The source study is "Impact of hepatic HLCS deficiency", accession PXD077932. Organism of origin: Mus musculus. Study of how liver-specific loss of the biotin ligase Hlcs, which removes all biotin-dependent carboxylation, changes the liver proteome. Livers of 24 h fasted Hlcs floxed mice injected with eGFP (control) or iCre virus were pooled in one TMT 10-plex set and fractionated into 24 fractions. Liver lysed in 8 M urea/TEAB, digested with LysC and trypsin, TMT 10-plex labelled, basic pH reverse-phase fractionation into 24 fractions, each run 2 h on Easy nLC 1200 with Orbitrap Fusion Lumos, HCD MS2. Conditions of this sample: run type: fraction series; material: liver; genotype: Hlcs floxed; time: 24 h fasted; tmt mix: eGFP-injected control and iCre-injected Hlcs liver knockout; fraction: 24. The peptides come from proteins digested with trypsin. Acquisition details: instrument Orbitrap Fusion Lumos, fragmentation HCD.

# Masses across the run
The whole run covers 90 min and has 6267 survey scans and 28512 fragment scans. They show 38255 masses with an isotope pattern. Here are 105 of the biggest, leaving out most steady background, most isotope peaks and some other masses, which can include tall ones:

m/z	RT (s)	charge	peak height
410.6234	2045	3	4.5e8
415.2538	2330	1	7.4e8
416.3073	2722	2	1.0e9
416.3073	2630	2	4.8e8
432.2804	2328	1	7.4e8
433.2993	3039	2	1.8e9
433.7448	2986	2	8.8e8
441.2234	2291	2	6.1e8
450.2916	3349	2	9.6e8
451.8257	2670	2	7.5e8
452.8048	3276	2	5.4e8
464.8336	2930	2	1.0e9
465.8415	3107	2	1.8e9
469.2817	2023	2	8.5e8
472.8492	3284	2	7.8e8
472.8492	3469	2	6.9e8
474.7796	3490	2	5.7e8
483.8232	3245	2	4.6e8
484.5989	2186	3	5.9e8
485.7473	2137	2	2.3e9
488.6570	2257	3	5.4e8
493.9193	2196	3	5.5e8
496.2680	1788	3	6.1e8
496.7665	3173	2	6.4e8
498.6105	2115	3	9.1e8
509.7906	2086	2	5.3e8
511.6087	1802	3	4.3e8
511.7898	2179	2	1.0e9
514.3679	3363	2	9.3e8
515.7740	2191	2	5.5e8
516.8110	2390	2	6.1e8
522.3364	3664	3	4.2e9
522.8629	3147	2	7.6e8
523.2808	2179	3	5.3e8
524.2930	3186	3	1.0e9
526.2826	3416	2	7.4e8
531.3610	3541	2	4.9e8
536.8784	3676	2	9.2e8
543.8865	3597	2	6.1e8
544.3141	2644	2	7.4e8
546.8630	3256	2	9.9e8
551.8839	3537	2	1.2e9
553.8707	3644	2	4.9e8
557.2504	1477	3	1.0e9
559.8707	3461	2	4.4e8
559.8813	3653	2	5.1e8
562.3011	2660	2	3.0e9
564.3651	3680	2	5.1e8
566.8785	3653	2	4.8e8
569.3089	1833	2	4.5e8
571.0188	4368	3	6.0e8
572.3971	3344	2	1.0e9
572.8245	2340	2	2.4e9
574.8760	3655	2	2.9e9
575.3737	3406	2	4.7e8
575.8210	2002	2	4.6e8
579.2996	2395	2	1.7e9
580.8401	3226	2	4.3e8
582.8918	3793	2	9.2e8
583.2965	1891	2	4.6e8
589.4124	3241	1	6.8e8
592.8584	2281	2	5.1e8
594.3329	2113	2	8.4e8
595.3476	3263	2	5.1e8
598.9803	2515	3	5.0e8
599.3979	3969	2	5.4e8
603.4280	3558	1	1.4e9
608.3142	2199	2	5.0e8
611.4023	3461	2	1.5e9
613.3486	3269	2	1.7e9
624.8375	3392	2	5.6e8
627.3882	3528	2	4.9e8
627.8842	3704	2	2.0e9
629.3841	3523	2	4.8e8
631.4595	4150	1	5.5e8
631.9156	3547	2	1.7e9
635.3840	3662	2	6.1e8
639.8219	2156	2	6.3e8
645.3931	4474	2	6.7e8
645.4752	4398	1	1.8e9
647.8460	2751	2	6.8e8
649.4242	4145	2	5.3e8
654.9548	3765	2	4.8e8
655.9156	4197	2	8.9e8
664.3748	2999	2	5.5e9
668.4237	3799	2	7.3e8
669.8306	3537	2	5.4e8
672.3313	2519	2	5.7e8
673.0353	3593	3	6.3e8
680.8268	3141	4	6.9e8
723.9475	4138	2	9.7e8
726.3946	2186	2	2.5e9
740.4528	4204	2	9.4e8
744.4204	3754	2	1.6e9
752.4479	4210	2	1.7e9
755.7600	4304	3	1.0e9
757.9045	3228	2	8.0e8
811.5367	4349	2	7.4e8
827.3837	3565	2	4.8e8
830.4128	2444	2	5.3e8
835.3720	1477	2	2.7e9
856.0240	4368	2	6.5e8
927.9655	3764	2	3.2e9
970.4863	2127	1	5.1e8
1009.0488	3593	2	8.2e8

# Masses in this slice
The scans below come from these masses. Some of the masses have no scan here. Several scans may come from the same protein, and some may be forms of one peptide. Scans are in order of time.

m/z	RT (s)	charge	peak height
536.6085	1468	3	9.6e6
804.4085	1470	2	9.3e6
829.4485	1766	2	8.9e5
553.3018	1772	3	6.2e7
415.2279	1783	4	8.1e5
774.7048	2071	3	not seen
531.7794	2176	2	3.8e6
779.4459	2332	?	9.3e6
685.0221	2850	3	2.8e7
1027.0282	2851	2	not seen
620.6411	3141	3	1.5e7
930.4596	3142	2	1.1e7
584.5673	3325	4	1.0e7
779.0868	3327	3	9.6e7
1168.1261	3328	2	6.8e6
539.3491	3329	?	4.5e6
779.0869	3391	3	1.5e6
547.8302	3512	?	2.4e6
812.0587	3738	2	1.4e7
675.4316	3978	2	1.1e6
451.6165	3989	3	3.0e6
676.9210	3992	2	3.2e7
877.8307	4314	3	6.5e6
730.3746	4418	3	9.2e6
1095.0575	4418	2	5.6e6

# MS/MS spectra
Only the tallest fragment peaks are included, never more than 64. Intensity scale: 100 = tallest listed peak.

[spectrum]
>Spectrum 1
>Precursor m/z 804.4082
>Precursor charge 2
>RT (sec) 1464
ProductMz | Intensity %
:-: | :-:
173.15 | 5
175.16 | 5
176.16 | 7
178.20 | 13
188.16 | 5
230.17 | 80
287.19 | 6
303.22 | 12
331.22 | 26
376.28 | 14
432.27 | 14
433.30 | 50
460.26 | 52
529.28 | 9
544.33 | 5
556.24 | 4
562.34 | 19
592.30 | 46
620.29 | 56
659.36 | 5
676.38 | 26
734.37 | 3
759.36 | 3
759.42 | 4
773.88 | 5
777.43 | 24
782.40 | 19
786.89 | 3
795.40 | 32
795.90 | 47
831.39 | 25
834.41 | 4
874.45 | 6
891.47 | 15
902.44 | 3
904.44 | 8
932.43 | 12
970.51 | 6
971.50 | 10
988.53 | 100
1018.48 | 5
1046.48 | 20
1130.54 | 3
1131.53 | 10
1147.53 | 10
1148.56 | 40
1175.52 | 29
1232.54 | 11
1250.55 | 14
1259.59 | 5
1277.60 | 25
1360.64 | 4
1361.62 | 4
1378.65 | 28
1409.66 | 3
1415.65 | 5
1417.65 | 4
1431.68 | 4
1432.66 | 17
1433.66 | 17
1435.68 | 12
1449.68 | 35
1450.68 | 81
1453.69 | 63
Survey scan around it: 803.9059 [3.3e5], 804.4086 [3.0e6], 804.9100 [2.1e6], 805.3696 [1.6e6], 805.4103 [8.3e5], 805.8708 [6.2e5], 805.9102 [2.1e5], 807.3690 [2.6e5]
Ions assigned: 988.53: y7+, 230.17: tag ion, 620.29: b3+, 460.26: b2+, 433.30: y2+, 795.90: prec-NH3++, 592.30: a3+, 1148.56: y8+, 795.40: prec-H2O++, 1175.52: b8+, 331.22: b1+, 676.38: y4+, 1277.60: y9+, 831.39: b5+, 777.43: y5+, 1046.48: b7+, 562.34: y3+, 891.47: y6+, 376.28: y1+, 432.27: a2+, 303.22: a1+, 932.43: b6+, 1232.54: b9+, 1131.53: y8-NH3+, 1147.53: a8+, 971.50: y7-NH3+, 904.44: a6+, 970.51: y7-H2O+, 874.45: y6-NH3+, 1259.59: y9-H2O+, 544.33: y3-H2O+, 1018.48: a7+, 659.36: y4-NH3+, 759.42: y5-H2O+, 556.24: internal PNTNE, 1130.54: y8-H2O+
Best candidate: [+229.1629]-TEC[+57.0215]PNTNEGK[+229.1629]
Certainty: 0.99
Other candidates: none found
Protein: MICOS complex subunit Mic60 (Immt, Q8CAQ8)

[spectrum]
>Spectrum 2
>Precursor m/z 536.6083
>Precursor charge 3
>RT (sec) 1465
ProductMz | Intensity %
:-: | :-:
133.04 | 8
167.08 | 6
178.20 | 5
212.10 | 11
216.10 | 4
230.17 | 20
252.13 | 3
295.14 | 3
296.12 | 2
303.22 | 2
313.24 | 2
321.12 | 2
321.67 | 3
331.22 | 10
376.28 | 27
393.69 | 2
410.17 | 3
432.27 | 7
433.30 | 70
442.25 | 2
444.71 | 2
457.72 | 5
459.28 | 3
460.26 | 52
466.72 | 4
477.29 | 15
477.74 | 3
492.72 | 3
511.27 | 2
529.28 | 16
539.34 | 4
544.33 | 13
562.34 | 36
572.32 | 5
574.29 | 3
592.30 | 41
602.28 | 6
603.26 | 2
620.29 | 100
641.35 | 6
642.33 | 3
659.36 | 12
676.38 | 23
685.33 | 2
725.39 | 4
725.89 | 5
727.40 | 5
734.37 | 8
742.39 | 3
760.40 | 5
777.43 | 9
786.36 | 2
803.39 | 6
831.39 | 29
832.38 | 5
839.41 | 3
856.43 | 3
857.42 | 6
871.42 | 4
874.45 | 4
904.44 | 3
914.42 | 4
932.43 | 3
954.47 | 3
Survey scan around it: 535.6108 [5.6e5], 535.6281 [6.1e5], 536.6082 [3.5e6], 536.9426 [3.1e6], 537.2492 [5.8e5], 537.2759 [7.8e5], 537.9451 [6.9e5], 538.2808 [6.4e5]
Same neutral mass as scan 1, in a different charge state and at about the same time. Shared peaks include scan 1's b3+, b5+, b6+, y1+, y2+, y3+, y4+ and y5+.
Ions assigned: 620.29: b3+, 433.30: y2+, 460.26: b2+, 592.30: a3+, 562.34: y3+, 831.39: b5+, 376.28: y1+, 676.38: y4+, 230.17: tag ion, 544.33: y3-H2O+, 659.36: y4-NH3+, 212.10: internal PN, 331.22: b1+, 777.43: y5+, 133.04: Imm-C(cam), 432.27: a2+, 803.39: a5+, 602.28: b3-H2O+, 760.40: y5-NH3+, 216.10: internal NT, 874.45: y6-NH3+, 914.42: b6-H2O+, 932.43: b6+, 904.44: a6+, 303.22: a1+, 442.25: b2-H2O+
Best candidate: [+229.1629]-TEC[+57.0215]PNTNEGK[+229.1629]
Certainty: 0.99
Other candidates: none found
Protein: MICOS complex subunit Mic60 (Immt, Q8CAQ8)

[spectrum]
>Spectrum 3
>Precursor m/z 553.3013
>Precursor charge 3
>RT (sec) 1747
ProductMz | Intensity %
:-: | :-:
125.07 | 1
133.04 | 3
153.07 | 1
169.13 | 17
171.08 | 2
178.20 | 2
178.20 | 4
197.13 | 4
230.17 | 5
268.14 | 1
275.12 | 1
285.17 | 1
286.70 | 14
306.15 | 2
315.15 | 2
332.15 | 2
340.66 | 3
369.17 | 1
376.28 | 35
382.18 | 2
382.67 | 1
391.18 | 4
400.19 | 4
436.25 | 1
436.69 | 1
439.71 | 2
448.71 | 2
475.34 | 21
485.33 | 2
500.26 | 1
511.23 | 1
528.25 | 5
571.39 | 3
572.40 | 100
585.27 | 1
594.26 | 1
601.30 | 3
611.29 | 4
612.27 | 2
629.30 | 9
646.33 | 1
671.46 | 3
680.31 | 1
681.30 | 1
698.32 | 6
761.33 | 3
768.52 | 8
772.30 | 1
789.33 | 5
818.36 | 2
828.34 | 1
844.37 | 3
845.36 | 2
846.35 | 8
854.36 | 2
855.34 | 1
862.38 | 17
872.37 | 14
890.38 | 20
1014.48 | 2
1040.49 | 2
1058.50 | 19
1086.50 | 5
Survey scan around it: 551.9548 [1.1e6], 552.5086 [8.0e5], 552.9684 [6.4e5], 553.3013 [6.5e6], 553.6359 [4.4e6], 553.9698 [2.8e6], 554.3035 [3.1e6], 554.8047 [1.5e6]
Ions assigned: 572.40: y3+, 376.28: y1+, 475.34: y2+, 890.38: b7+, 1058.50: a9+, 169.13: internal PV-CO, 862.38: a7+, 286.70: y3++, 872.37: b7-H2O+, 629.30: b5+, 768.52: y5+, 230.17: tag ion, 1086.50: b9+, 789.33: b6+, 528.25: b4+, 400.19: b3+, 197.13: internal PV, 611.29: b5-H2O+, 133.04: Imm-C(cam), 761.33: a6+, 671.46: y4+, 601.30: a5+, 612.27: b5-NH3+, 315.15: b5++, 306.15: b5-H2O++, 285.17: b2+, 268.14: b2-NH3+, 772.30: b6-NH3+, 500.26: a4+, 511.23: b4-NH3+, 436.69: b7-H2O++
Best candidate: QRDQTC[+57.0215]TPVPVK[+229.1629]
Certainty: 0.99
Other candidates: none found
Protein: Dihydropyrimidinase (Dpys, Q9EQF5)

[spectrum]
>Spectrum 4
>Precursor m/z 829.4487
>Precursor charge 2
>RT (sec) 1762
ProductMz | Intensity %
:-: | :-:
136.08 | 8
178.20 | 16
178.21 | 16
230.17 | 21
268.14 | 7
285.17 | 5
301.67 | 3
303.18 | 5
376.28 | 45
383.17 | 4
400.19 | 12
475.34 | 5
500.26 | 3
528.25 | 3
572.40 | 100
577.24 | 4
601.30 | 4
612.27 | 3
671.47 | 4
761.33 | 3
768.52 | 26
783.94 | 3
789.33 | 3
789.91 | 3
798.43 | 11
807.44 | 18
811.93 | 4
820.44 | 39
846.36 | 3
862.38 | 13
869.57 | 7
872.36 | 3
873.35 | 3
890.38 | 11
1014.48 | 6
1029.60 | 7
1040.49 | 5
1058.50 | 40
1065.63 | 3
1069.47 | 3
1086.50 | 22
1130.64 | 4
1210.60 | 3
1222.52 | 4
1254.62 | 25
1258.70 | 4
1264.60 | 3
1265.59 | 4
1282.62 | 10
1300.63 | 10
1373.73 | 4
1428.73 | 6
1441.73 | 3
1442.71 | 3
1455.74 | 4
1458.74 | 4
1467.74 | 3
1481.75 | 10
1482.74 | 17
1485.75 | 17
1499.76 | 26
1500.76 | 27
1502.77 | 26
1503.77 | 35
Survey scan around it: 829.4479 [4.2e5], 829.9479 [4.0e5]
Same neutral mass as scan 3, in a different charge state and at about the same time. Shared peaks include scan 3's b6+, b7+, b9+, y1+, y2+, y3+, y4+ and y5+.
Ions assigned: 572.40: y3+, 376.28: y1+, 1058.50: a9+, 820.44: prec-H2O++, 768.52: y5+, 1254.62: a11+, 1086.50: b9+, 230.17: tag ion, 862.38: a7+, 400.19: b3+, 890.38: b7+, 1282.62: b11+, 869.57: y6+, 268.14: b2-NH3+, 1029.60: y7+, 285.17: b2+, 475.34: y2+, 1373.73: y10+, 1265.59: b11-NH3+, 1258.70: y9+, 1130.64: y8+, 671.47: y4+, 383.17: b3-NH3+, 761.33: a6+, 612.27: b5-NH3+, 789.33: b6+, 528.25: b4+, 873.35: b7-NH3+, 872.36: b7-H2O+, 1264.60: b11-H2O+, 500.26: a4+, 1069.47: b9-NH3+
Best candidate: QRDQTC[+57.0215]TPVPVK[+229.1629]
Certainty: 0.99
Other candidates: none found
Protein: Dihydropyrimidinase (Dpys, Q9EQF5)

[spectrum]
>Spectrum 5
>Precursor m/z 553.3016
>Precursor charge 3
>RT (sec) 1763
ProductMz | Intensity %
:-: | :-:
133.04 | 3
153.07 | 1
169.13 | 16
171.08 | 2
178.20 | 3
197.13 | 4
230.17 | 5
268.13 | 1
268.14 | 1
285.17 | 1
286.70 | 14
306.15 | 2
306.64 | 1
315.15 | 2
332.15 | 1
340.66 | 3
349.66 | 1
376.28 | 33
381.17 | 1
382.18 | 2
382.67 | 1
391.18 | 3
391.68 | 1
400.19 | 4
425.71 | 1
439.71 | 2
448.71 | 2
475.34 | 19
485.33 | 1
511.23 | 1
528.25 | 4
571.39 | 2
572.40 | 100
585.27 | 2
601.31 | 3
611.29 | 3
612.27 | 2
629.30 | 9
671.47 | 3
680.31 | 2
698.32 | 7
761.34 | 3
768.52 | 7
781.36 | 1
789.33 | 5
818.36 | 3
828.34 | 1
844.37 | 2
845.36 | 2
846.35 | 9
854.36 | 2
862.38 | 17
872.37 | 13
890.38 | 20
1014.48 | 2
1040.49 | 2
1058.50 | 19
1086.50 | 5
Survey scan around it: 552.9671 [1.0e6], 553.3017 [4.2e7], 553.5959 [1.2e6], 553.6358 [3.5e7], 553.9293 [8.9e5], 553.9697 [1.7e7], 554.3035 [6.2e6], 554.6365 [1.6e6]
Same neutral mass as scan 4, in a different charge state and at about the same time. Shared peaks include scan 4's b6+, b7+, b9+, y1+, y2+, y3+, y4+ and y5+.
Ions assigned: 572.40: y3+, 376.28: y1+, 890.38: b7+, 475.34: y2+, 1058.50: a9+, 862.38: a7+, 169.13: internal PV-CO, 286.70: y3++, 872.37: b7-H2O+, 629.30: b5+, 768.52: y5+, 789.33: b6+, 1086.50: b9+, 230.17: tag ion, 528.25: b4+, 400.19: b3+, 197.13: internal PV, 671.47: y4+, 761.34: a6+, 611.29: b5-H2O+, 601.31: a5+, 133.04: Imm-C(cam), 315.15: b5++, 612.27: b5-NH3+, 306.15: b5-H2O++, 285.17: b2+, 306.64: b5-NH3++, 511.23: b4-NH3+, 268.14: b2-NH3+
Best candidate: QRDQTC[+57.0215]TPVPVK[+229.1629]
Certainty: 0.99
Other candidates: none found
Protein: Dihydropyrimidinase (Dpys, Q9EQF5)

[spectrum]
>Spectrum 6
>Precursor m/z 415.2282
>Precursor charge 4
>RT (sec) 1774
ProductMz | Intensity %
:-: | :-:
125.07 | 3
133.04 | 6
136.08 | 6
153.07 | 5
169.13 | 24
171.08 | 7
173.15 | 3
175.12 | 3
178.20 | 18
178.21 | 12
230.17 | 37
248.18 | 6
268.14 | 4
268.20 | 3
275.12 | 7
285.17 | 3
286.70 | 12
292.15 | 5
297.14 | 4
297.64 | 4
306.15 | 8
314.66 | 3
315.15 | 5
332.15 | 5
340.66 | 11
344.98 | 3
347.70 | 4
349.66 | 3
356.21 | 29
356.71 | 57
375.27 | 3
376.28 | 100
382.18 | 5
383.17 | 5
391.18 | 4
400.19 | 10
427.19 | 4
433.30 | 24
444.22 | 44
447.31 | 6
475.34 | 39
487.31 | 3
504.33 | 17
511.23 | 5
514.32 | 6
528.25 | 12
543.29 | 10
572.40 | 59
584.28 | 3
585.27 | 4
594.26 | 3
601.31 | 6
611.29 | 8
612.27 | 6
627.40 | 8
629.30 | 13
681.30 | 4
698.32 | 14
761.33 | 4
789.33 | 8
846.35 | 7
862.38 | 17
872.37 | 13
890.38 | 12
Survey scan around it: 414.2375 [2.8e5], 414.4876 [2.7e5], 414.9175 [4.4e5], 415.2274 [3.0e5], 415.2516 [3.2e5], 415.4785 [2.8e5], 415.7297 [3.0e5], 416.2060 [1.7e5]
Same neutral mass as scan 5, in a different charge state and at about the same time. The peaks in common include that scan's b5+, b5++, b6+, b7+, y1+, y2+, y3+ and y3++.
Ions assigned: 376.28: y1+, 572.40: y3+, 475.34: y2+, 230.17: tag ion, 862.38: a7+, 629.30: b5+, 872.37: b7-H2O+, 890.38: b7+, 528.25: b4+, 286.70: y3++, 400.19: b3+, 789.33: b6+, 306.15: b5-H2O++, 611.29: b5-H2O+, 612.27: b5-NH3+, 133.04: Imm-C(cam), 601.31: a5+, 383.17: b3-NH3+, 511.23: b4-NH3+, 315.15: b5++, 268.14: b2-NH3+, 761.33: a6+, 285.17: b2+
Best candidate: QRDQTC[+57.0215]TPVPVK[+229.1629]
Certainty: 0.99
Other candidates: none found
Protein: Dihydropyrimidinase (Dpys, Q9EQF5)

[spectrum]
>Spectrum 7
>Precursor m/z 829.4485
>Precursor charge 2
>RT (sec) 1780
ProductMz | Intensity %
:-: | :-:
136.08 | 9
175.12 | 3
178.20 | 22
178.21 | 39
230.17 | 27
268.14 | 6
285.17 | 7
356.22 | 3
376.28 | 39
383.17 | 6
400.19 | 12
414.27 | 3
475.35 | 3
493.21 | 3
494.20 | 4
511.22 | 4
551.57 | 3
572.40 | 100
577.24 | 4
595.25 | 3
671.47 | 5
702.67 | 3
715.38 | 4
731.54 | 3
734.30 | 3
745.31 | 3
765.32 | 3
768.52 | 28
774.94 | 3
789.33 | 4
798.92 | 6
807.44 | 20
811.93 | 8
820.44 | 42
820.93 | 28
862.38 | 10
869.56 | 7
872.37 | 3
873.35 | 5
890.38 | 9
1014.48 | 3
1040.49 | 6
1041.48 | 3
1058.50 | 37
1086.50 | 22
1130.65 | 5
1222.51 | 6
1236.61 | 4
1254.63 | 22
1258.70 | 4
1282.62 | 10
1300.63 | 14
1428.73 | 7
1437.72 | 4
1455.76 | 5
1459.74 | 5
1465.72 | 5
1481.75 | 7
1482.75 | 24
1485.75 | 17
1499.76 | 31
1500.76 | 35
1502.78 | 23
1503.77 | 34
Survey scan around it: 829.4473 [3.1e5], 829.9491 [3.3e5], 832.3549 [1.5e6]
The same neutral mass as scan 3, at another charge. Shared peaks include scan 3's b6+, b7+, b9+, y1+, y2+, y3+, y4+ and y5+.
Ions assigned: 572.40: y3+, 820.44: prec-H2O++, 376.28: y1+, 1058.50: a9+, 820.93: prec-NH3++, 768.52: y5+, 230.17: tag ion, 1086.50: b9+, 1254.63: a11+, 400.19: b3+, 1282.62: b11+, 862.38: a7+, 890.38: b7+, 285.17: b2+, 869.56: y6+, 383.17: b3-NH3+, 268.14: b2-NH3+, 671.47: y4+, 1130.65: y8+, 873.35: b7-NH3+, 511.22: b4-NH3+, 1258.70: y9+, 789.33: b6+, 475.35: y2+, 872.37: b7-H2O+
Best candidate: QRDQTC[+57.0215]TPVPVK[+229.1629]
Certainty: 0.99
Other candidates: none found
Protein: Dihydropyrimidinase (Dpys, Q9EQF5)

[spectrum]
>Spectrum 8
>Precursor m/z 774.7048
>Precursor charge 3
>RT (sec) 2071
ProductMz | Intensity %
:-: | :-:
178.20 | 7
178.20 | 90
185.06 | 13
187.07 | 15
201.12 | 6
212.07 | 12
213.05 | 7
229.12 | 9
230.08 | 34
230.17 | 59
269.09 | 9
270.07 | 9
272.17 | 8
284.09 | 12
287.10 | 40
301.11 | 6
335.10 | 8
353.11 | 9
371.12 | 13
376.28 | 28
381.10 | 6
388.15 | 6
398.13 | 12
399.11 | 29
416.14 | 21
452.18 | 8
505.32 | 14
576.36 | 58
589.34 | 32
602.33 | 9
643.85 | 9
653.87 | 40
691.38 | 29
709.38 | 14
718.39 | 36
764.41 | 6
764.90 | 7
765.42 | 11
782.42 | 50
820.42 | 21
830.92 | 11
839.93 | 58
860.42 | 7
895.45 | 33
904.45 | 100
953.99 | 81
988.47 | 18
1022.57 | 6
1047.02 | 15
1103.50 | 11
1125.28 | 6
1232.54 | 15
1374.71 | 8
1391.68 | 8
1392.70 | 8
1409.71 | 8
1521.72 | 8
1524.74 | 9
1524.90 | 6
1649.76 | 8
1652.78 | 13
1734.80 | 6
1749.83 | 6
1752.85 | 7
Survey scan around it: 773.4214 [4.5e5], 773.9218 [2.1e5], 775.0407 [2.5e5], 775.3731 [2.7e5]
Ions assigned: 904.45: y11++, 953.99: y12++, 230.17: tag ion, 839.93: y10++, 576.36: y3+, 782.42: y9++, 653.87: y7++, 287.10: b3+, 718.39: y8++, 230.08: b2+, 895.45: y11-H2O++, 589.34: y6++, 399.11: b4-NH3+, 691.38: y4+, 376.28: y1+, 416.14: b4+, 820.42: y5+, 187.07: internal GE, 1047.02: y14++, 709.38: y8-H2O++, 505.32: y2+, 212.07: b2-H2O+, 398.13: b4-H2O+, 830.92: y10-H2O++, 229.12: internal EV, 270.07: b3-NH3+, 602.33: internal K[+229.1629]ED, 269.09: b3-H2O+, 213.05: b2-NH3+, 201.12: internal EV-CO, 388.15: a4+, 301.11: internal NGE
Best candidate: DNGEVEDQEEK[+229.1629]EDAEK[+229.1629]
Certainty: 0.99
Other candidates: none found
Protein: SRSF protein kinase 2 (Srpk2, O54781)

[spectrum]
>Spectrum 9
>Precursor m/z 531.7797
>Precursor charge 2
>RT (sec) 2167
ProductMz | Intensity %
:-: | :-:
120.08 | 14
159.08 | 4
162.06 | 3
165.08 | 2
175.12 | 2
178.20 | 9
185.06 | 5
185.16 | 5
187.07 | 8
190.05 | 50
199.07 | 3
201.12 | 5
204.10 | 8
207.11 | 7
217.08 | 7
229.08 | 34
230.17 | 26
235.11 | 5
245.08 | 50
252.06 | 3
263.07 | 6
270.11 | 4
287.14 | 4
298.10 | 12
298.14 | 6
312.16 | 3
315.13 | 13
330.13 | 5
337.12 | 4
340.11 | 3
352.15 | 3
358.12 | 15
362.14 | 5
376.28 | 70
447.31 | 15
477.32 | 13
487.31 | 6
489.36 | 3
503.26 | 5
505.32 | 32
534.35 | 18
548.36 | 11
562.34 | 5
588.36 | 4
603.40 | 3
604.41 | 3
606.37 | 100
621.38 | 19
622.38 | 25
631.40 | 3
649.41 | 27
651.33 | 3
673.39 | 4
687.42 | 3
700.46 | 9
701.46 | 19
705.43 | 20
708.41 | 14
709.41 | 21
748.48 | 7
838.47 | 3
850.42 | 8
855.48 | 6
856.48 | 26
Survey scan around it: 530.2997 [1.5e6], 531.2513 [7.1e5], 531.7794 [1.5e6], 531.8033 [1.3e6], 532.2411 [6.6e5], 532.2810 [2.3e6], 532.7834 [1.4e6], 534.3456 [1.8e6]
Ions assigned: 606.37: y3+, 376.28: y1+, 229.08: b2+, 505.32: y2+, 230.17: tag ion, 705.43: y4+, 358.12: b3+, 487.31: y2-H2O+, 330.13: a3+, 588.36: y3-H2O+, 687.42: y4-H2O+, 340.11: b3-H2O+
Best candidate: [+42.0106]-ADEVTEK[+229.1629]
Certainty: 0.99
Other candidates: none found
Protein: Caveolin-1 (Cav1, P49817)

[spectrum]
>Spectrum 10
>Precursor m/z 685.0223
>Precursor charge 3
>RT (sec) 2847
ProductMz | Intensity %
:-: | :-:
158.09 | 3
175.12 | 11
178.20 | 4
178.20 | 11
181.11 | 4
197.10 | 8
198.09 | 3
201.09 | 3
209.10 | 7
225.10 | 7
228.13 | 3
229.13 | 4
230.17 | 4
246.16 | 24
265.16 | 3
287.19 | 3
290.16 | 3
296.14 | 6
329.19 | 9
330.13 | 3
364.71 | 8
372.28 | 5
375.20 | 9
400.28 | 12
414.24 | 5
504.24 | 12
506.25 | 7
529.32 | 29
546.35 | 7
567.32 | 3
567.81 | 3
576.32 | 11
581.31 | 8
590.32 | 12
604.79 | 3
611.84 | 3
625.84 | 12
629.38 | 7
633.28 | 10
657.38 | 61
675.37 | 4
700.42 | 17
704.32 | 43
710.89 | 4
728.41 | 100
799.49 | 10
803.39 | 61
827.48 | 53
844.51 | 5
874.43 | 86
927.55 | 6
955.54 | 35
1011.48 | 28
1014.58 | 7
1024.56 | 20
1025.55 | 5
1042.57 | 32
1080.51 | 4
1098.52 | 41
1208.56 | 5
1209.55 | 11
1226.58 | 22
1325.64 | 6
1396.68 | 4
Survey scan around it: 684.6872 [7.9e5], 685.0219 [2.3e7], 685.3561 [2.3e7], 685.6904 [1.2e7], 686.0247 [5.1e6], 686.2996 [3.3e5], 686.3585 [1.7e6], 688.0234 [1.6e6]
Ions assigned: 728.41: b5+, 874.43: y8+, 803.39: y7+, 657.38: b4+, 827.48: b6+, 704.32: y6+, 1098.52: y10+, 955.54: b7+, 1042.57: b8+, 529.32: b3+, 1011.48: y9+, 246.16: y2+, 1226.58: y11+, 1024.56: b8-H2O+, 700.42: a5+, 625.84: b10++, 400.28: b2+, 504.24: y4+, 590.32: b9++, 175.12: y1+, 1209.55: y11-NH3+, 799.49: a6+, 633.28: y5+, 375.20: y3+, 581.31: b9-H2O++, 197.10: internal SH-CO, 225.10: internal SH, 209.10: internal HA, 506.25: y9++, 629.38: a4+, 1014.58: a8+, 296.14: internal SHA, 1325.64: y12+, 927.55: a7+, 1208.56: y11-H2O+, 372.28: a2+, 1025.55: b8-NH3+, 1080.51: y10-H2O+, 710.89: b12++, 675.37: b11++, 229.13: y2-NH3+, 230.17: tag ion, 1396.68: y13+, 181.11: internal HA-CO, 201.09: internal AE, 287.19: b1+, 158.09: y1-NH3+, 604.79: y11-H2O++, 330.13: internal AEE, 228.13: internal VQ
Best candidate: [+229.1629]-GIEQAVQSHAVAEEEAR
Certainty: 0.99
Other candidates: none found
Protein: MICOS complex subunit Mic60 (Immt, Q8CAQ8)

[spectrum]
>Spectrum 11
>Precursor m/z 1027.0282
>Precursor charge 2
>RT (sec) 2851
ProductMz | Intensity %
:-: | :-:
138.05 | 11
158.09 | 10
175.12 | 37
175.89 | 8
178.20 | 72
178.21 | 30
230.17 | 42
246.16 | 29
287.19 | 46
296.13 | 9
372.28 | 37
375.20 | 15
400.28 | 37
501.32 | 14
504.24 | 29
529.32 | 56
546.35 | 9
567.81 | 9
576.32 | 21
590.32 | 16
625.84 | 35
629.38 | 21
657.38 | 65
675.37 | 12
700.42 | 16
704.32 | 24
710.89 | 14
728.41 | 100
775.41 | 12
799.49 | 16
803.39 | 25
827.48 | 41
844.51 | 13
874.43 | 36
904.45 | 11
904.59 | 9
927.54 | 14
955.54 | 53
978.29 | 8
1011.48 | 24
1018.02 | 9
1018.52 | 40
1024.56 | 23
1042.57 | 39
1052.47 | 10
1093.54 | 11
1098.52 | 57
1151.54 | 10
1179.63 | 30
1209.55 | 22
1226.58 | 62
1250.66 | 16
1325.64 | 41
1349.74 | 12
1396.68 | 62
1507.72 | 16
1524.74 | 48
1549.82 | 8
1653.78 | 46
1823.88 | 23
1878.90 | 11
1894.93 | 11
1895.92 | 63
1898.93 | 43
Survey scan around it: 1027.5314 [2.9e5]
The same neutral mass as scan 10, at another charge and at about the same time. Recurring here: that scan's y6+, y7+, y8+, y9+, y10+, y11+, y12+ and y13+.
Ions assigned: 728.41: b5+, 657.38: b4+, 1226.58: y11+, 1396.68: y13+, 1098.52: y10+, 529.32: b3+, 955.54: b7+, 1524.74: y14+, 287.19: b1+, 1653.78: y15+, 230.17: tag ion, 1325.64: y12+, 827.48: b6+, 1018.52: prec-NH3++, 1042.57: b8+, 175.12: y1+, 372.28: a2+, 400.28: b2+, 874.43: y8+, 625.84: b10++, 1179.63: b9+, 504.24: y4+, 246.16: y2+, 803.39: y7+, 1011.48: y9+, 704.32: y6+, 1024.56: b8-H2O+, 1209.55: y11-NH3+, 629.38: a4+, 1250.66: b10+, 700.42: a5+, 590.32: b9++, 799.49: a6+, 1507.72: y14-NH3+, 375.20: y3+, 501.32: a3+, 927.54: a7+, 710.89: b12++, 675.37: b11++, 775.41: b13++, 1349.74: b11+, 904.45: b15++, 158.09: y1-NH3+, 1018.02: prec-H2O++, 296.13: internal SHA, 1549.82: b13+
Best candidate: [+229.1629]-GIEQAVQSHAVAEEEAR
Certainty: 0.99
Other candidates: none found
Protein: MICOS complex subunit Mic60 (Immt, Q8CAQ8)

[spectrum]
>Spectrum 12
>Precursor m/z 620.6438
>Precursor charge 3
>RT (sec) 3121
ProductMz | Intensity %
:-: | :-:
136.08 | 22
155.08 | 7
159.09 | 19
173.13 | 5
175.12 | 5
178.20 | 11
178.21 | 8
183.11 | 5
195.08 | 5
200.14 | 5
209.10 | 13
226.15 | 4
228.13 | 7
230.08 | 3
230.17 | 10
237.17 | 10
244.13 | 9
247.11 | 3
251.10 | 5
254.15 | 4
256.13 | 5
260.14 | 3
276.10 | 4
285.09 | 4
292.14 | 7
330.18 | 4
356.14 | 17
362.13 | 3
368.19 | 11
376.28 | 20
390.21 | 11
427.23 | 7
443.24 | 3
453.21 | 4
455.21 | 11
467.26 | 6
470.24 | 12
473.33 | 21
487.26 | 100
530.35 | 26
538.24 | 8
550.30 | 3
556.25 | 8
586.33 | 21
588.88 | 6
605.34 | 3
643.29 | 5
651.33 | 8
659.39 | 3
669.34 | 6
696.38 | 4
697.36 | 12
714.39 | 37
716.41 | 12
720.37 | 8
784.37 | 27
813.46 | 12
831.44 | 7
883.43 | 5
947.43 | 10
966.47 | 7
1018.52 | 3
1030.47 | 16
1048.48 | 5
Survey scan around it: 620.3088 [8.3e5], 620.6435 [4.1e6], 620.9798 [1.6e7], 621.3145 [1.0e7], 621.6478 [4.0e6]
Ions assigned: 530.35: y3+, 473.33: y2+, 376.28: y1+, 159.09: Imm-W, 716.41: y5+, 230.17: tag ion, 237.17: y2++, 831.44: y6+, 643.29: b6+, 276.10: b2+, 659.39: y4+
Best candidate: QM[+15.9949]PGVNVTWDGEGPK[+229.1629]
Certainty: 0.90
Other candidates: QMP[+15.9949]GVNVTWDGEGPK[+229.1629] 0.05
Protein: Pyruvate dehydrogenase protein X component, mitochondrial (Pdhx, Q8BKZ9)

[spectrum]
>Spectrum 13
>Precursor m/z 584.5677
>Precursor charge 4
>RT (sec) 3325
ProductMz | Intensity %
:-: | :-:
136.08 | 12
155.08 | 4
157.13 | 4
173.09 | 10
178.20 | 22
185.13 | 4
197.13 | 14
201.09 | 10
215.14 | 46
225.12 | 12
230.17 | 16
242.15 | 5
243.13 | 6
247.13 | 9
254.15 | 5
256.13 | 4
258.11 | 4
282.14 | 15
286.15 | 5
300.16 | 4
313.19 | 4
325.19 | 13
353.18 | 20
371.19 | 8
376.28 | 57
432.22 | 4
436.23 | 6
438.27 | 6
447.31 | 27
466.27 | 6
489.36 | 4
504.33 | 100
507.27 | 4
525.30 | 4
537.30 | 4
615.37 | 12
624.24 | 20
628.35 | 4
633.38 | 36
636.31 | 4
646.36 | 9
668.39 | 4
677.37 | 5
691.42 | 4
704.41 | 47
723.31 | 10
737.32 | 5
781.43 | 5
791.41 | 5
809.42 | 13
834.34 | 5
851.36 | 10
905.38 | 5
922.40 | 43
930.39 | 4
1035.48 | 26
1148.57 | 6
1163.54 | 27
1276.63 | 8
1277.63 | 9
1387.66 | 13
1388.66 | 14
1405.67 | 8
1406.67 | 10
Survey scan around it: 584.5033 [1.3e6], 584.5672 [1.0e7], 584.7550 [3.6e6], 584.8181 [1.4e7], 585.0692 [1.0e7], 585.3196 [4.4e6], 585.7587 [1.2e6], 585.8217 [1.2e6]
Ions assigned: 504.33: y3+, 376.28: y1+, 704.41: y5+, 215.14: a2+, 633.38: y4+, 447.31: y2+, 353.18: b4-H2O+, 230.17: tag ion, 282.14: b3-H2O+, 1388.66: b14-H2O+ iso1, 1387.66: b14-H2O+, 225.12: b2-H2O+, 615.37: y4-H2O+, 201.09: internal AE, 173.09: internal AE-CO, 1406.67: b14+ iso1, 1405.67: b14+, 371.19: b4+, 243.13: b2+, 436.23: internal AQVH, 466.27: b5-H2O+, 242.15: internal IGA, 300.16: b3+, 537.30: b6-H2O+, 185.13: internal AI, 313.19: internal IAQ, 258.11: internal AEG, 157.13: internal AI-CO
Best candidate: EIGAIAQVHAENGDLIAEGAK[+229.1629]
Certainty: 0.90
Other candidates: none found
Protein: Dihydropyrimidinase (Dpys, Q9EQF5)

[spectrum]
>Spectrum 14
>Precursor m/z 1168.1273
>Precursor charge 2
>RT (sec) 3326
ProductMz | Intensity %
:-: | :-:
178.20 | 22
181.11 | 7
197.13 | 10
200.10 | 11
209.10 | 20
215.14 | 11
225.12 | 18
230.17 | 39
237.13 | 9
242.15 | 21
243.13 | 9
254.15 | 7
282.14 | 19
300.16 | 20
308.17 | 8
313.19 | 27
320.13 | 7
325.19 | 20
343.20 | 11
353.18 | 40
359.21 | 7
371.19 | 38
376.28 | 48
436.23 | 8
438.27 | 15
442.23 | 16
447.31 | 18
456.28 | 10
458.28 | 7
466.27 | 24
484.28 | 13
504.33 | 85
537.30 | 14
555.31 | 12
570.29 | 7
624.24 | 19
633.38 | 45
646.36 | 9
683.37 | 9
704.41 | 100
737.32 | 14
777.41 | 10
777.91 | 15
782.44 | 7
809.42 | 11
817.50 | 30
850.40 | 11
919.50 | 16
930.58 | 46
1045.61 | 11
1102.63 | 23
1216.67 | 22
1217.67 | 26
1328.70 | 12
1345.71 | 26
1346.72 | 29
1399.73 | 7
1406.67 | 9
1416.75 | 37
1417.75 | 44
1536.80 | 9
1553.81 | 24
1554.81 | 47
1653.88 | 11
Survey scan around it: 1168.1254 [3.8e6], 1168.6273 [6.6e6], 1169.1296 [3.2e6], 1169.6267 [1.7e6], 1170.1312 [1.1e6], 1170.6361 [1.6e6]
Same neutral mass as scan 13, at another charge and at about the same time. Shared peaks include that scan's b2+, b3+, b4+, y1+, y2+, y3+, y4+ and y5+.
Ions assigned: 704.41: y5+, 504.33: y3+, 376.28: y1+, 930.58: y7+, 633.38: y4+, 1417.75: y12+ iso1, 353.18: b4-H2O+, 230.17: tag ion, 371.19: b4+, 1416.75: y12+, 817.50: y6+, 1346.72: y11+ iso1, 313.19: internal IAQ, 1345.71: y11+, 1217.67: y10+ iso1, 466.27: b5-H2O+, 1553.81: y13+, 1102.63: y9+, 1216.67: y10+, 242.15: internal IGA, 209.10: internal HA, 300.16: b3+, 282.14: b3-H2O+, 447.31: y2+, 225.12: b2-H2O+, 919.50: b9+, 777.91: y13++ iso1, 537.30: b6-H2O+, 484.28: b5+, 555.31: b6+, 200.10: internal AQ, 343.20: a4+, 215.14: a2+, 1045.61: y8+, 777.41: y13++, 456.28: a5+, 237.13: internal VH, 243.13: b2+, 683.37: b7+, 436.23: internal AQVH, 308.17: internal VHA, 1399.73: y12-NH3+, 782.44: b8+, 181.11: internal HA-CO
Best candidate: EIGAIAQVHAENGDLIAEGAK[+229.1629]
Certainty: 0.99
Other candidates: none found
Protein: Dihydropyrimidinase (Dpys, Q9EQF5)

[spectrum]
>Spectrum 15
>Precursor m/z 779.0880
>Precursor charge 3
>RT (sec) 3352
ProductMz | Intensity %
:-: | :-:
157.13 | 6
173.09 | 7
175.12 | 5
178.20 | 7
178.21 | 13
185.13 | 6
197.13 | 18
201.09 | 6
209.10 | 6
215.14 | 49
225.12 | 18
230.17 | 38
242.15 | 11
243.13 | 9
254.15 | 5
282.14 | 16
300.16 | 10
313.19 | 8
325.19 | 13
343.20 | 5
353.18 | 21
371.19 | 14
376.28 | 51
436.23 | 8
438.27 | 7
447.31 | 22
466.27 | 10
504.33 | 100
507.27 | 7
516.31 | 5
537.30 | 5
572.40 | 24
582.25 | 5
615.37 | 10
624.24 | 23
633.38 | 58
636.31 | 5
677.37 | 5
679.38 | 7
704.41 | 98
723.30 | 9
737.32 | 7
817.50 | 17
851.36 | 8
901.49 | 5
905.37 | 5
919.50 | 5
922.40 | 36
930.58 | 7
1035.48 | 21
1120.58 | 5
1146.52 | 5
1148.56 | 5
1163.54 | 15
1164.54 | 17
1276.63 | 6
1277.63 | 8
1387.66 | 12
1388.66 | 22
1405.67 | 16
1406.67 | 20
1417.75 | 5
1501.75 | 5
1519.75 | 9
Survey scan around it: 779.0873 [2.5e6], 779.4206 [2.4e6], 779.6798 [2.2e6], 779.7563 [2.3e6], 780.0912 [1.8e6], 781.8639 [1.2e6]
The same neutral mass as scan 13, in a different charge state and at about the same time. The peaks in common include scan 13's b3+, b4+, b14+, y1+, y2+, y3+, y4+ and y5+.
Ions assigned: 504.33: y3+, 704.41: y5+, 633.38: y4+, 376.28: y1+, 215.14: a2+, 230.17: tag ion, 447.31: y2+, 353.18: b4-H2O+, 1406.67: b14+ iso1, 225.12: b2-H2O+, 817.50: y6+, 1405.67: b14+, 282.14: b3-H2O+, 371.19: b4+, 1387.66: b14-H2O+, 242.15: internal IGA, 300.16: b3+, 615.37: y4-H2O+, 466.27: b5-H2O+, 243.13: b2+, 436.23: internal AQVH, 313.19: internal IAQ, 173.09: internal AE-CO, 930.58: y7+, 157.13: internal AI-CO, 209.10: internal HA, 185.13: internal AI, 201.09: internal AE, 343.20: a4+, 901.49: b9-H2O+, 919.50: b9+, 537.30: b6-H2O+
Best candidate: EIGAIAQVHAENGDLIAEGAK[+229.1629]
Certainty: 0.99
Other candidates: none found
Protein: Dihydropyrimidinase (Dpys, Q9EQF5)

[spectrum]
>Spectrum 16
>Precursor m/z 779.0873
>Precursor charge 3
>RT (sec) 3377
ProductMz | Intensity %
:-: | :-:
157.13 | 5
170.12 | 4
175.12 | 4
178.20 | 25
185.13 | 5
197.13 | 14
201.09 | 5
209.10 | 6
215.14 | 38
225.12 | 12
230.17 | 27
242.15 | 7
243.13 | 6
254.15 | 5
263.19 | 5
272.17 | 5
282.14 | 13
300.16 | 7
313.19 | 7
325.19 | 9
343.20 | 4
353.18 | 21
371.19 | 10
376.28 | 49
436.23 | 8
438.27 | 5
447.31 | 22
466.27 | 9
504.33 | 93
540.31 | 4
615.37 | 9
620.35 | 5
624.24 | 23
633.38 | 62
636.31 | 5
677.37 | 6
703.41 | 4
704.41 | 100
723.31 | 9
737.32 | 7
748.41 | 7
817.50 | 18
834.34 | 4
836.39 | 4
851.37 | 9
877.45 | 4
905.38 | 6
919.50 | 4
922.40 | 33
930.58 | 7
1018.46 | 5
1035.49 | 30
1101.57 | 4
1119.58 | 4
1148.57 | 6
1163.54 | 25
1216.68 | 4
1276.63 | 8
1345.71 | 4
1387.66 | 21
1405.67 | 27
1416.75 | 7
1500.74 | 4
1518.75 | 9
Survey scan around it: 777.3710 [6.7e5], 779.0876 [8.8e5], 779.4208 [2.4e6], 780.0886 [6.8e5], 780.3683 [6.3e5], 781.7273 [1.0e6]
The same neutral mass as scan 14, in a different charge state. The peaks in common include scan 14's y3+, y4+, y5+, y6+, y7+, y10+, y11+ and y12+.
Ions assigned: 704.41: y5+, 504.33: y3+, 633.38: y4+, 376.28: y1+, 215.14: a2+, 1405.67: b14+, 230.17: tag ion, 447.31: y2+, 353.18: b4-H2O+, 1387.66: b14-H2O+, 817.50: y6+, 282.14: b3-H2O+, 225.12: b2-H2O+, 371.19: b4+, 466.27: b5-H2O+, 615.37: y4-H2O+, 1518.75: b15+, 436.23: internal AQVH, 313.19: internal IAQ, 242.15: internal IGA, 1416.75: y12+, 300.16: b3+, 930.58: y7+, 243.13: b2+, 209.10: internal HA, 157.13: internal AI-CO, 185.13: internal AI, 201.09: internal AE, 919.50: b9+, 1345.71: y11+, 343.20: a4+, 1500.74: b15-H2O+, 1119.58: b11+, 1101.57: b11-H2O+, 1216.68: y10+
Best candidate: EIGAIAQVHAENGDLIAEGAK[+229.1629]
Certainty: 0.99
Other candidates: none found
Protein: Dihydropyrimidinase (Dpys, Q9EQF5)

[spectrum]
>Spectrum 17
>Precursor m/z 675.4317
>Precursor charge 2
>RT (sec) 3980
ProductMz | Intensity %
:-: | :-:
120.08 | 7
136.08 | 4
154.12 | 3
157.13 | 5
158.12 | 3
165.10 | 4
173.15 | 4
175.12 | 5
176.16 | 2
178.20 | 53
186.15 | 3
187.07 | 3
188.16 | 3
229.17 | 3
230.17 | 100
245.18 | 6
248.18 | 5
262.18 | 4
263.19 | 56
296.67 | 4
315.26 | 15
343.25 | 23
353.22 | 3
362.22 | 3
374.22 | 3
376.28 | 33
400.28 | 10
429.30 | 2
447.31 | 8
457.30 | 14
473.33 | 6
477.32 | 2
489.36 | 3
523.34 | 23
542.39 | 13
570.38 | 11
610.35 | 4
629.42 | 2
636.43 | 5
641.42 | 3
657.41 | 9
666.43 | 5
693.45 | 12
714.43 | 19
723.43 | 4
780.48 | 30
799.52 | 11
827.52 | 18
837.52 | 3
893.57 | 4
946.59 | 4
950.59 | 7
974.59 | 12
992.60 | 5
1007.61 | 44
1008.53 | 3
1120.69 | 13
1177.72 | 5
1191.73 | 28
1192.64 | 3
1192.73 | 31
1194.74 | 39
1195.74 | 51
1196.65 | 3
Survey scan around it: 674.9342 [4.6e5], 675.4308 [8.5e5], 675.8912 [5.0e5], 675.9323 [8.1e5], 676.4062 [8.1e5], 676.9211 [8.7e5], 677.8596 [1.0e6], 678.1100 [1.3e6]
Ions assigned: 230.17: tag ion, 1007.61: y8+, 376.28: y1+, 780.48: y5+, 343.25: b1+, 523.34: y2+, 714.43: b6+, 827.52: b7+, 315.26: a1+, 457.30: b3+, 542.39: a4+, 974.59: b8+, 693.45: y4+, 570.38: b4+, 799.52: a7+, 400.28: b2+, 657.41: b5+, 950.59: y7+, 120.08: Imm-F, 636.43: y3+, 666.43: prec-H2O++, 946.59: a8+, 893.57: y6+, 629.42: a5+, 429.30: a3+
Best candidate: [+229.1629]-IGGISGIFK[+229.1629]
Certainty: 0.99
Other candidates: none found
Protein: Lariat debranching enzyme (Dbr1, Q923B1)

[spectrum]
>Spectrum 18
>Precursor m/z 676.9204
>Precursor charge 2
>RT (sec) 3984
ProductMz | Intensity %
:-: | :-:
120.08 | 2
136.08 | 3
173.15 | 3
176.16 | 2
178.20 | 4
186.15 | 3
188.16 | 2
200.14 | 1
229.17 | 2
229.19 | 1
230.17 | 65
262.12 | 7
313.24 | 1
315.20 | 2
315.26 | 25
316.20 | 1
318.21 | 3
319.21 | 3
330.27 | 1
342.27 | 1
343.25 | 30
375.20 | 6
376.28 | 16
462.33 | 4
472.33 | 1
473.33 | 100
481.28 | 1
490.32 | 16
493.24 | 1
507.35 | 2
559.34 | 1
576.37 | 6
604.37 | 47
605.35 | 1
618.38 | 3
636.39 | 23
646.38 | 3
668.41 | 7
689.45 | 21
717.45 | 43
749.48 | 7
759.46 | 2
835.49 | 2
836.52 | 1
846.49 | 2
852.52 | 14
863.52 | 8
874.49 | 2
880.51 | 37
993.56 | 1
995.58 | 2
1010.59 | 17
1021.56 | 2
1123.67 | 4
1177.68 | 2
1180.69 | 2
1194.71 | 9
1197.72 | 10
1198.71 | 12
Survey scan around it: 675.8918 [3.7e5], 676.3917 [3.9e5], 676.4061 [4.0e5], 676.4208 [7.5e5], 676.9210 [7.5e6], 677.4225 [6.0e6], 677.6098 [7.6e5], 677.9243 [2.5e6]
Ions assigned: 473.33: y2+, 230.17: tag ion, 604.37: b3+, 717.45: b4+, 880.51: b5+, 343.25: b1+, 315.26: a1+, 636.39: y3+, 689.45: a4+, 1010.59: y6+, 490.32: b2+, 376.28: y1+, 852.52: a5+, 863.52: y5+, 749.48: y4+, 668.41: prec-NH3++, 262.12: internal FN, 576.37: a3+, 375.20: internal FNL, 462.33: a2+, 136.08: Imm-Y, 618.38: y3-H2O+, 120.08: Imm-F, 846.49: y5-NH3+, 993.56: y6-NH3+
Best candidate: [+229.1629]-IFNLYPK[+229.1629]
Certainty: 0.99
Other candidates: none found
Protein: Dihydropyrimidinase (Dpys, Q9EQF5)

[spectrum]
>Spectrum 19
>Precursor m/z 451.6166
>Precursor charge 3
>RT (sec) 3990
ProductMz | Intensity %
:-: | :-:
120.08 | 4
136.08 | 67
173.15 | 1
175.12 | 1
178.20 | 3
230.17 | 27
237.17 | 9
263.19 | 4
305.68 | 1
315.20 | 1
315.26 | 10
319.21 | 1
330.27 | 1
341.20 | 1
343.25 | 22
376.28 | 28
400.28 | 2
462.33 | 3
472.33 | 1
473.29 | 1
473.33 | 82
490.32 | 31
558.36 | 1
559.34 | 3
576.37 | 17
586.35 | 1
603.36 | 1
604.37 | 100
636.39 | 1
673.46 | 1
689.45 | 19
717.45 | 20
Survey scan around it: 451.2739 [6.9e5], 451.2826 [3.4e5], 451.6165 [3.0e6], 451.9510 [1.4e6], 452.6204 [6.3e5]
Same neutral mass as scan 18, at another charge and at about the same time. Shared peaks include scan 18's b1+, b2+, b3+, b4+, y1+, y2+ and y3+.
Ions assigned: 604.37: b3+, 473.33: y2+, 136.08: Imm-Y, 490.32: b2+, 376.28: y1+, 230.17: tag ion, 343.25: b1+, 717.45: b4+, 689.45: a4+, 576.37: a3+, 315.26: a1+, 237.17: y2++, 120.08: Imm-F, 462.33: a2+, 586.35: b3-H2O+, 636.39: y3+
Best candidate: [+229.1629]-IFNLYPK[+229.1629]
Certainty: 0.98
Other candidates: none found
Protein: Dihydropyrimidinase (Dpys, Q9EQF5)

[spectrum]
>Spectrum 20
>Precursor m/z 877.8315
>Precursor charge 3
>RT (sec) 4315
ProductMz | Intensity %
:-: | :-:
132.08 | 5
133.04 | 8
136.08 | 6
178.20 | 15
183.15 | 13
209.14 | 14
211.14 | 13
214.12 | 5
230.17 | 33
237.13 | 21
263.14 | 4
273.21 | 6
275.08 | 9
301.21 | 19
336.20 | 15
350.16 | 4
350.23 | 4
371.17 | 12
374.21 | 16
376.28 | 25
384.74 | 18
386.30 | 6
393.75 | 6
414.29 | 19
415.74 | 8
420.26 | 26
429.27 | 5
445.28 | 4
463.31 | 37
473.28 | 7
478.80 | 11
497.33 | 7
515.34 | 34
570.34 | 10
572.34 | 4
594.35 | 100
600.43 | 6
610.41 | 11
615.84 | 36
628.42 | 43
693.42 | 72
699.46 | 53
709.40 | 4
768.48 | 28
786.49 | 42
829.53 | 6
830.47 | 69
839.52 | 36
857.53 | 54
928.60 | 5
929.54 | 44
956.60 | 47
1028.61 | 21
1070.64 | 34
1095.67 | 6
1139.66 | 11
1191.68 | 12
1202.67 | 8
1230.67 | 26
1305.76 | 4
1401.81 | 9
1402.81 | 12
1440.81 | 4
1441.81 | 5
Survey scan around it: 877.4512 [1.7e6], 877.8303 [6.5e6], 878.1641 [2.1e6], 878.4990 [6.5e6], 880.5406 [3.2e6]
Ions assigned: 594.35: y3+, 693.42: y4+, 830.47: y5+, 857.53: b7+, 699.46: b5+, 956.60: b8+, 929.54: y6+, 628.42: b4+, 786.49: b6+, 463.31: y2+, 839.52: b7-H2O+, 515.34: b3+, 1070.64: b9+, 230.17: tag ion, 768.48: b6-H2O+, 1230.67: b10+, 376.28: y1+, 1028.61: y7+, 237.13: internal VH, 301.21: b1+, 414.29: b2+, 374.21: internal PLY, 336.20: internal VVH, 209.14: internal VH-CO, 183.15: internal PL-CO, 211.14: internal PL, 1191.68: y8+, 1402.81: y10+ iso1, 371.17: internal C[+57.0215]PL, 610.41: b4-H2O+, 1401.81: y10+, 275.08: internal NC[+57.0215], 133.04: Imm-C(cam), 1202.67: a10+, 415.74: y5++, 497.33: b3-H2O+, 473.28: internal PLYV, 600.43: a4+, 829.53: a7+, 386.30: a2+, 136.08: Imm-Y, 273.21: a1+, 214.12: internal VN, 1441.81: b12+ iso1, 928.60: a8+, 1440.81: b12+, 572.34: internal PLYVV, 263.14: internal YV, 709.40: internal PLYVVH
Best candidate: [+229.1629]-AITIASAVNC[+57.0215]PLYVVHVMSK[+229.1629]
Certainty: 0.99
Other candidates: none found
Protein: Dihydropyrimidinase (Dpys, Q9EQF5)

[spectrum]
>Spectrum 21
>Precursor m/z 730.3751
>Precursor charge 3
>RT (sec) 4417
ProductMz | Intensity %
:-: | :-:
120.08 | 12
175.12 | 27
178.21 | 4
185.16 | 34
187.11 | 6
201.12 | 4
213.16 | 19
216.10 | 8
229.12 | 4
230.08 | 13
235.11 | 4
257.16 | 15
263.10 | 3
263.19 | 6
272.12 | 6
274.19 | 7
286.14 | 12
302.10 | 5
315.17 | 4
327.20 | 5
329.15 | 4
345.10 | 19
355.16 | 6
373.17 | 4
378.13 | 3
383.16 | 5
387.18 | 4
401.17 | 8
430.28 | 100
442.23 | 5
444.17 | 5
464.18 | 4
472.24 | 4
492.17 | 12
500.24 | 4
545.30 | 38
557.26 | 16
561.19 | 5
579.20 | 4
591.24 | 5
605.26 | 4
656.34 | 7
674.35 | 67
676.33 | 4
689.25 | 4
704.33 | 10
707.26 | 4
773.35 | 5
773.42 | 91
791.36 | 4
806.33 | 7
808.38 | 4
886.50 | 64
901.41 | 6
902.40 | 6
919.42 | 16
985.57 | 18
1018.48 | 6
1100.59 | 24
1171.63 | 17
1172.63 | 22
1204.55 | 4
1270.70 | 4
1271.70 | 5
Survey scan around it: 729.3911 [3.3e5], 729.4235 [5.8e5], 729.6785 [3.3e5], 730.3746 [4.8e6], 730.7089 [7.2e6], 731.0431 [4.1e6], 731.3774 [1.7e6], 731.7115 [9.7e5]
Ions assigned: 430.28: y4+, 773.42: y7+, 674.35: y6+, 886.50: y8+, 545.30: y5+, 185.16: a2+, 175.12: y1+, 1100.59: y10+, 1172.63: y11+ iso1, 345.10: internal NDD, 213.16: b2+, 985.57: y9+, 1171.63: y11+, 557.26: b5+, 919.42: b8+, 257.16: y2-NH3+, 230.08: internal ND, 286.14: internal VAD, 120.08: Imm-F, 492.17: internal NDDF, 704.33: b6+, 216.10: internal SQ, 401.17: internal VEDG, 274.19: y2+, 656.34: y6-H2O+, 901.41: b8-H2O+, 272.12: internal DGV, 1018.48: b9+, 1271.70: y12+ iso1, 444.17: internal VNDD, 302.10: internal EDG, 773.35: b7-H2O+, 442.23: b4+, 327.20: b3+, 1204.55: b11+, 791.36: b7+, 315.17: internal SQV, 201.12: internal VE-CO, 1270.70: y12+, 676.33: a6+, 329.15: internal VND, 229.12: internal VE, 235.11: internal FS, 378.13: internal DDF, 263.10: internal DF
Best candidate: IVNDDFSQVADVLVEDGVVR
Certainty: 0.99
Other candidates: none found
Protein: Dihydropyrimidinase (Dpys, Q9EQF5)

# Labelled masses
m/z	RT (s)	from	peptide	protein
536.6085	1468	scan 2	[+229.1629]-TEC[+57.0215]PNTNEGK[+229.1629]	Immt
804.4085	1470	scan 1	[+229.1629]-TEC[+57.0215]PNTNEGK[+229.1629]	Immt
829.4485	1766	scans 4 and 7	QRDQTC[+57.0215]TPVPVK[+229.1629]	Dpys
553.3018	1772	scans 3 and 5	QRDQTC[+57.0215]TPVPVK[+229.1629]	Dpys
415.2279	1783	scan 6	QRDQTC[+57.0215]TPVPVK[+229.1629]	Dpys
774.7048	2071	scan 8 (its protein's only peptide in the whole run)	DNGEVEDQEEK[+229.1629]EDAEK[+229.1629]	Srpk2 (rests on one peptide)
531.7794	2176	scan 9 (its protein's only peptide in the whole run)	[+42.0106]-ADEVTEK[+229.1629]	Cav1 (rests on one peptide)
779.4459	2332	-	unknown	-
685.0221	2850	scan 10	[+229.1629]-GIEQAVQSHAVAEEEAR	Immt
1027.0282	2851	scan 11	[+229.1629]-GIEQAVQSHAVAEEEAR	Immt
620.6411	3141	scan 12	QM[+15.9949]PGVNVTWDGEGPK[+229.1629] (site uncertain)	Pdhx
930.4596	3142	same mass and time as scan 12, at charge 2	QM[+15.9949]PGVNVTWDGEGPK[+229.1629] (site uncertain)	Pdhx
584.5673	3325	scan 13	EIGAIAQVHAENGDLIAEGAK[+229.1629]	Dpys
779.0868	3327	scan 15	EIGAIAQVHAENGDLIAEGAK[+229.1629]	Dpys
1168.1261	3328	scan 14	EIGAIAQVHAENGDLIAEGAK[+229.1629]	Dpys
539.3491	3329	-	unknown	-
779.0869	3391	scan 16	EIGAIAQVHAENGDLIAEGAK[+229.1629]	Dpys
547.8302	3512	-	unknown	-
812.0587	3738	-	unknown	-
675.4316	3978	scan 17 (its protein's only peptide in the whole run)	[+229.1629]-IGGISGIFK[+229.1629]	Dbr1 (rests on one peptide)
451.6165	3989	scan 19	[+229.1629]-IFNLYPK[+229.1629]	Dpys
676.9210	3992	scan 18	[+229.1629]-IFNLYPK[+229.1629]	Dpys
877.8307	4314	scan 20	[+229.1629]-AITIASAVNC[+57.0215]PLYVVHVMSK[+229.1629]	Dpys
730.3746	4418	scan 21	IVNDDFSQVADVLVEDGVVR	Dpys
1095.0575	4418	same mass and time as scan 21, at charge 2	IVNDDFSQVADVLVEDGVVR	Dpys

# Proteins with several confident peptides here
- Scans 1, 2, 10 and 11: 2 peptides of MICOS complex subunit Mic60 (Immt, Q8CAQ8). These scans cover residues 170-179 and 547-563 of its 757 residues.
- Scans 3, 4, 5, 6, 7, 13, 14, 15, 16, 18, 19, 20 and 21: 5 peptides of Dihydropyrimidinase (Dpys, Q9EQF5). These scans cover residues 14-33, 184-204, 233-252, 385-391 and 478-489 of its 519 residues.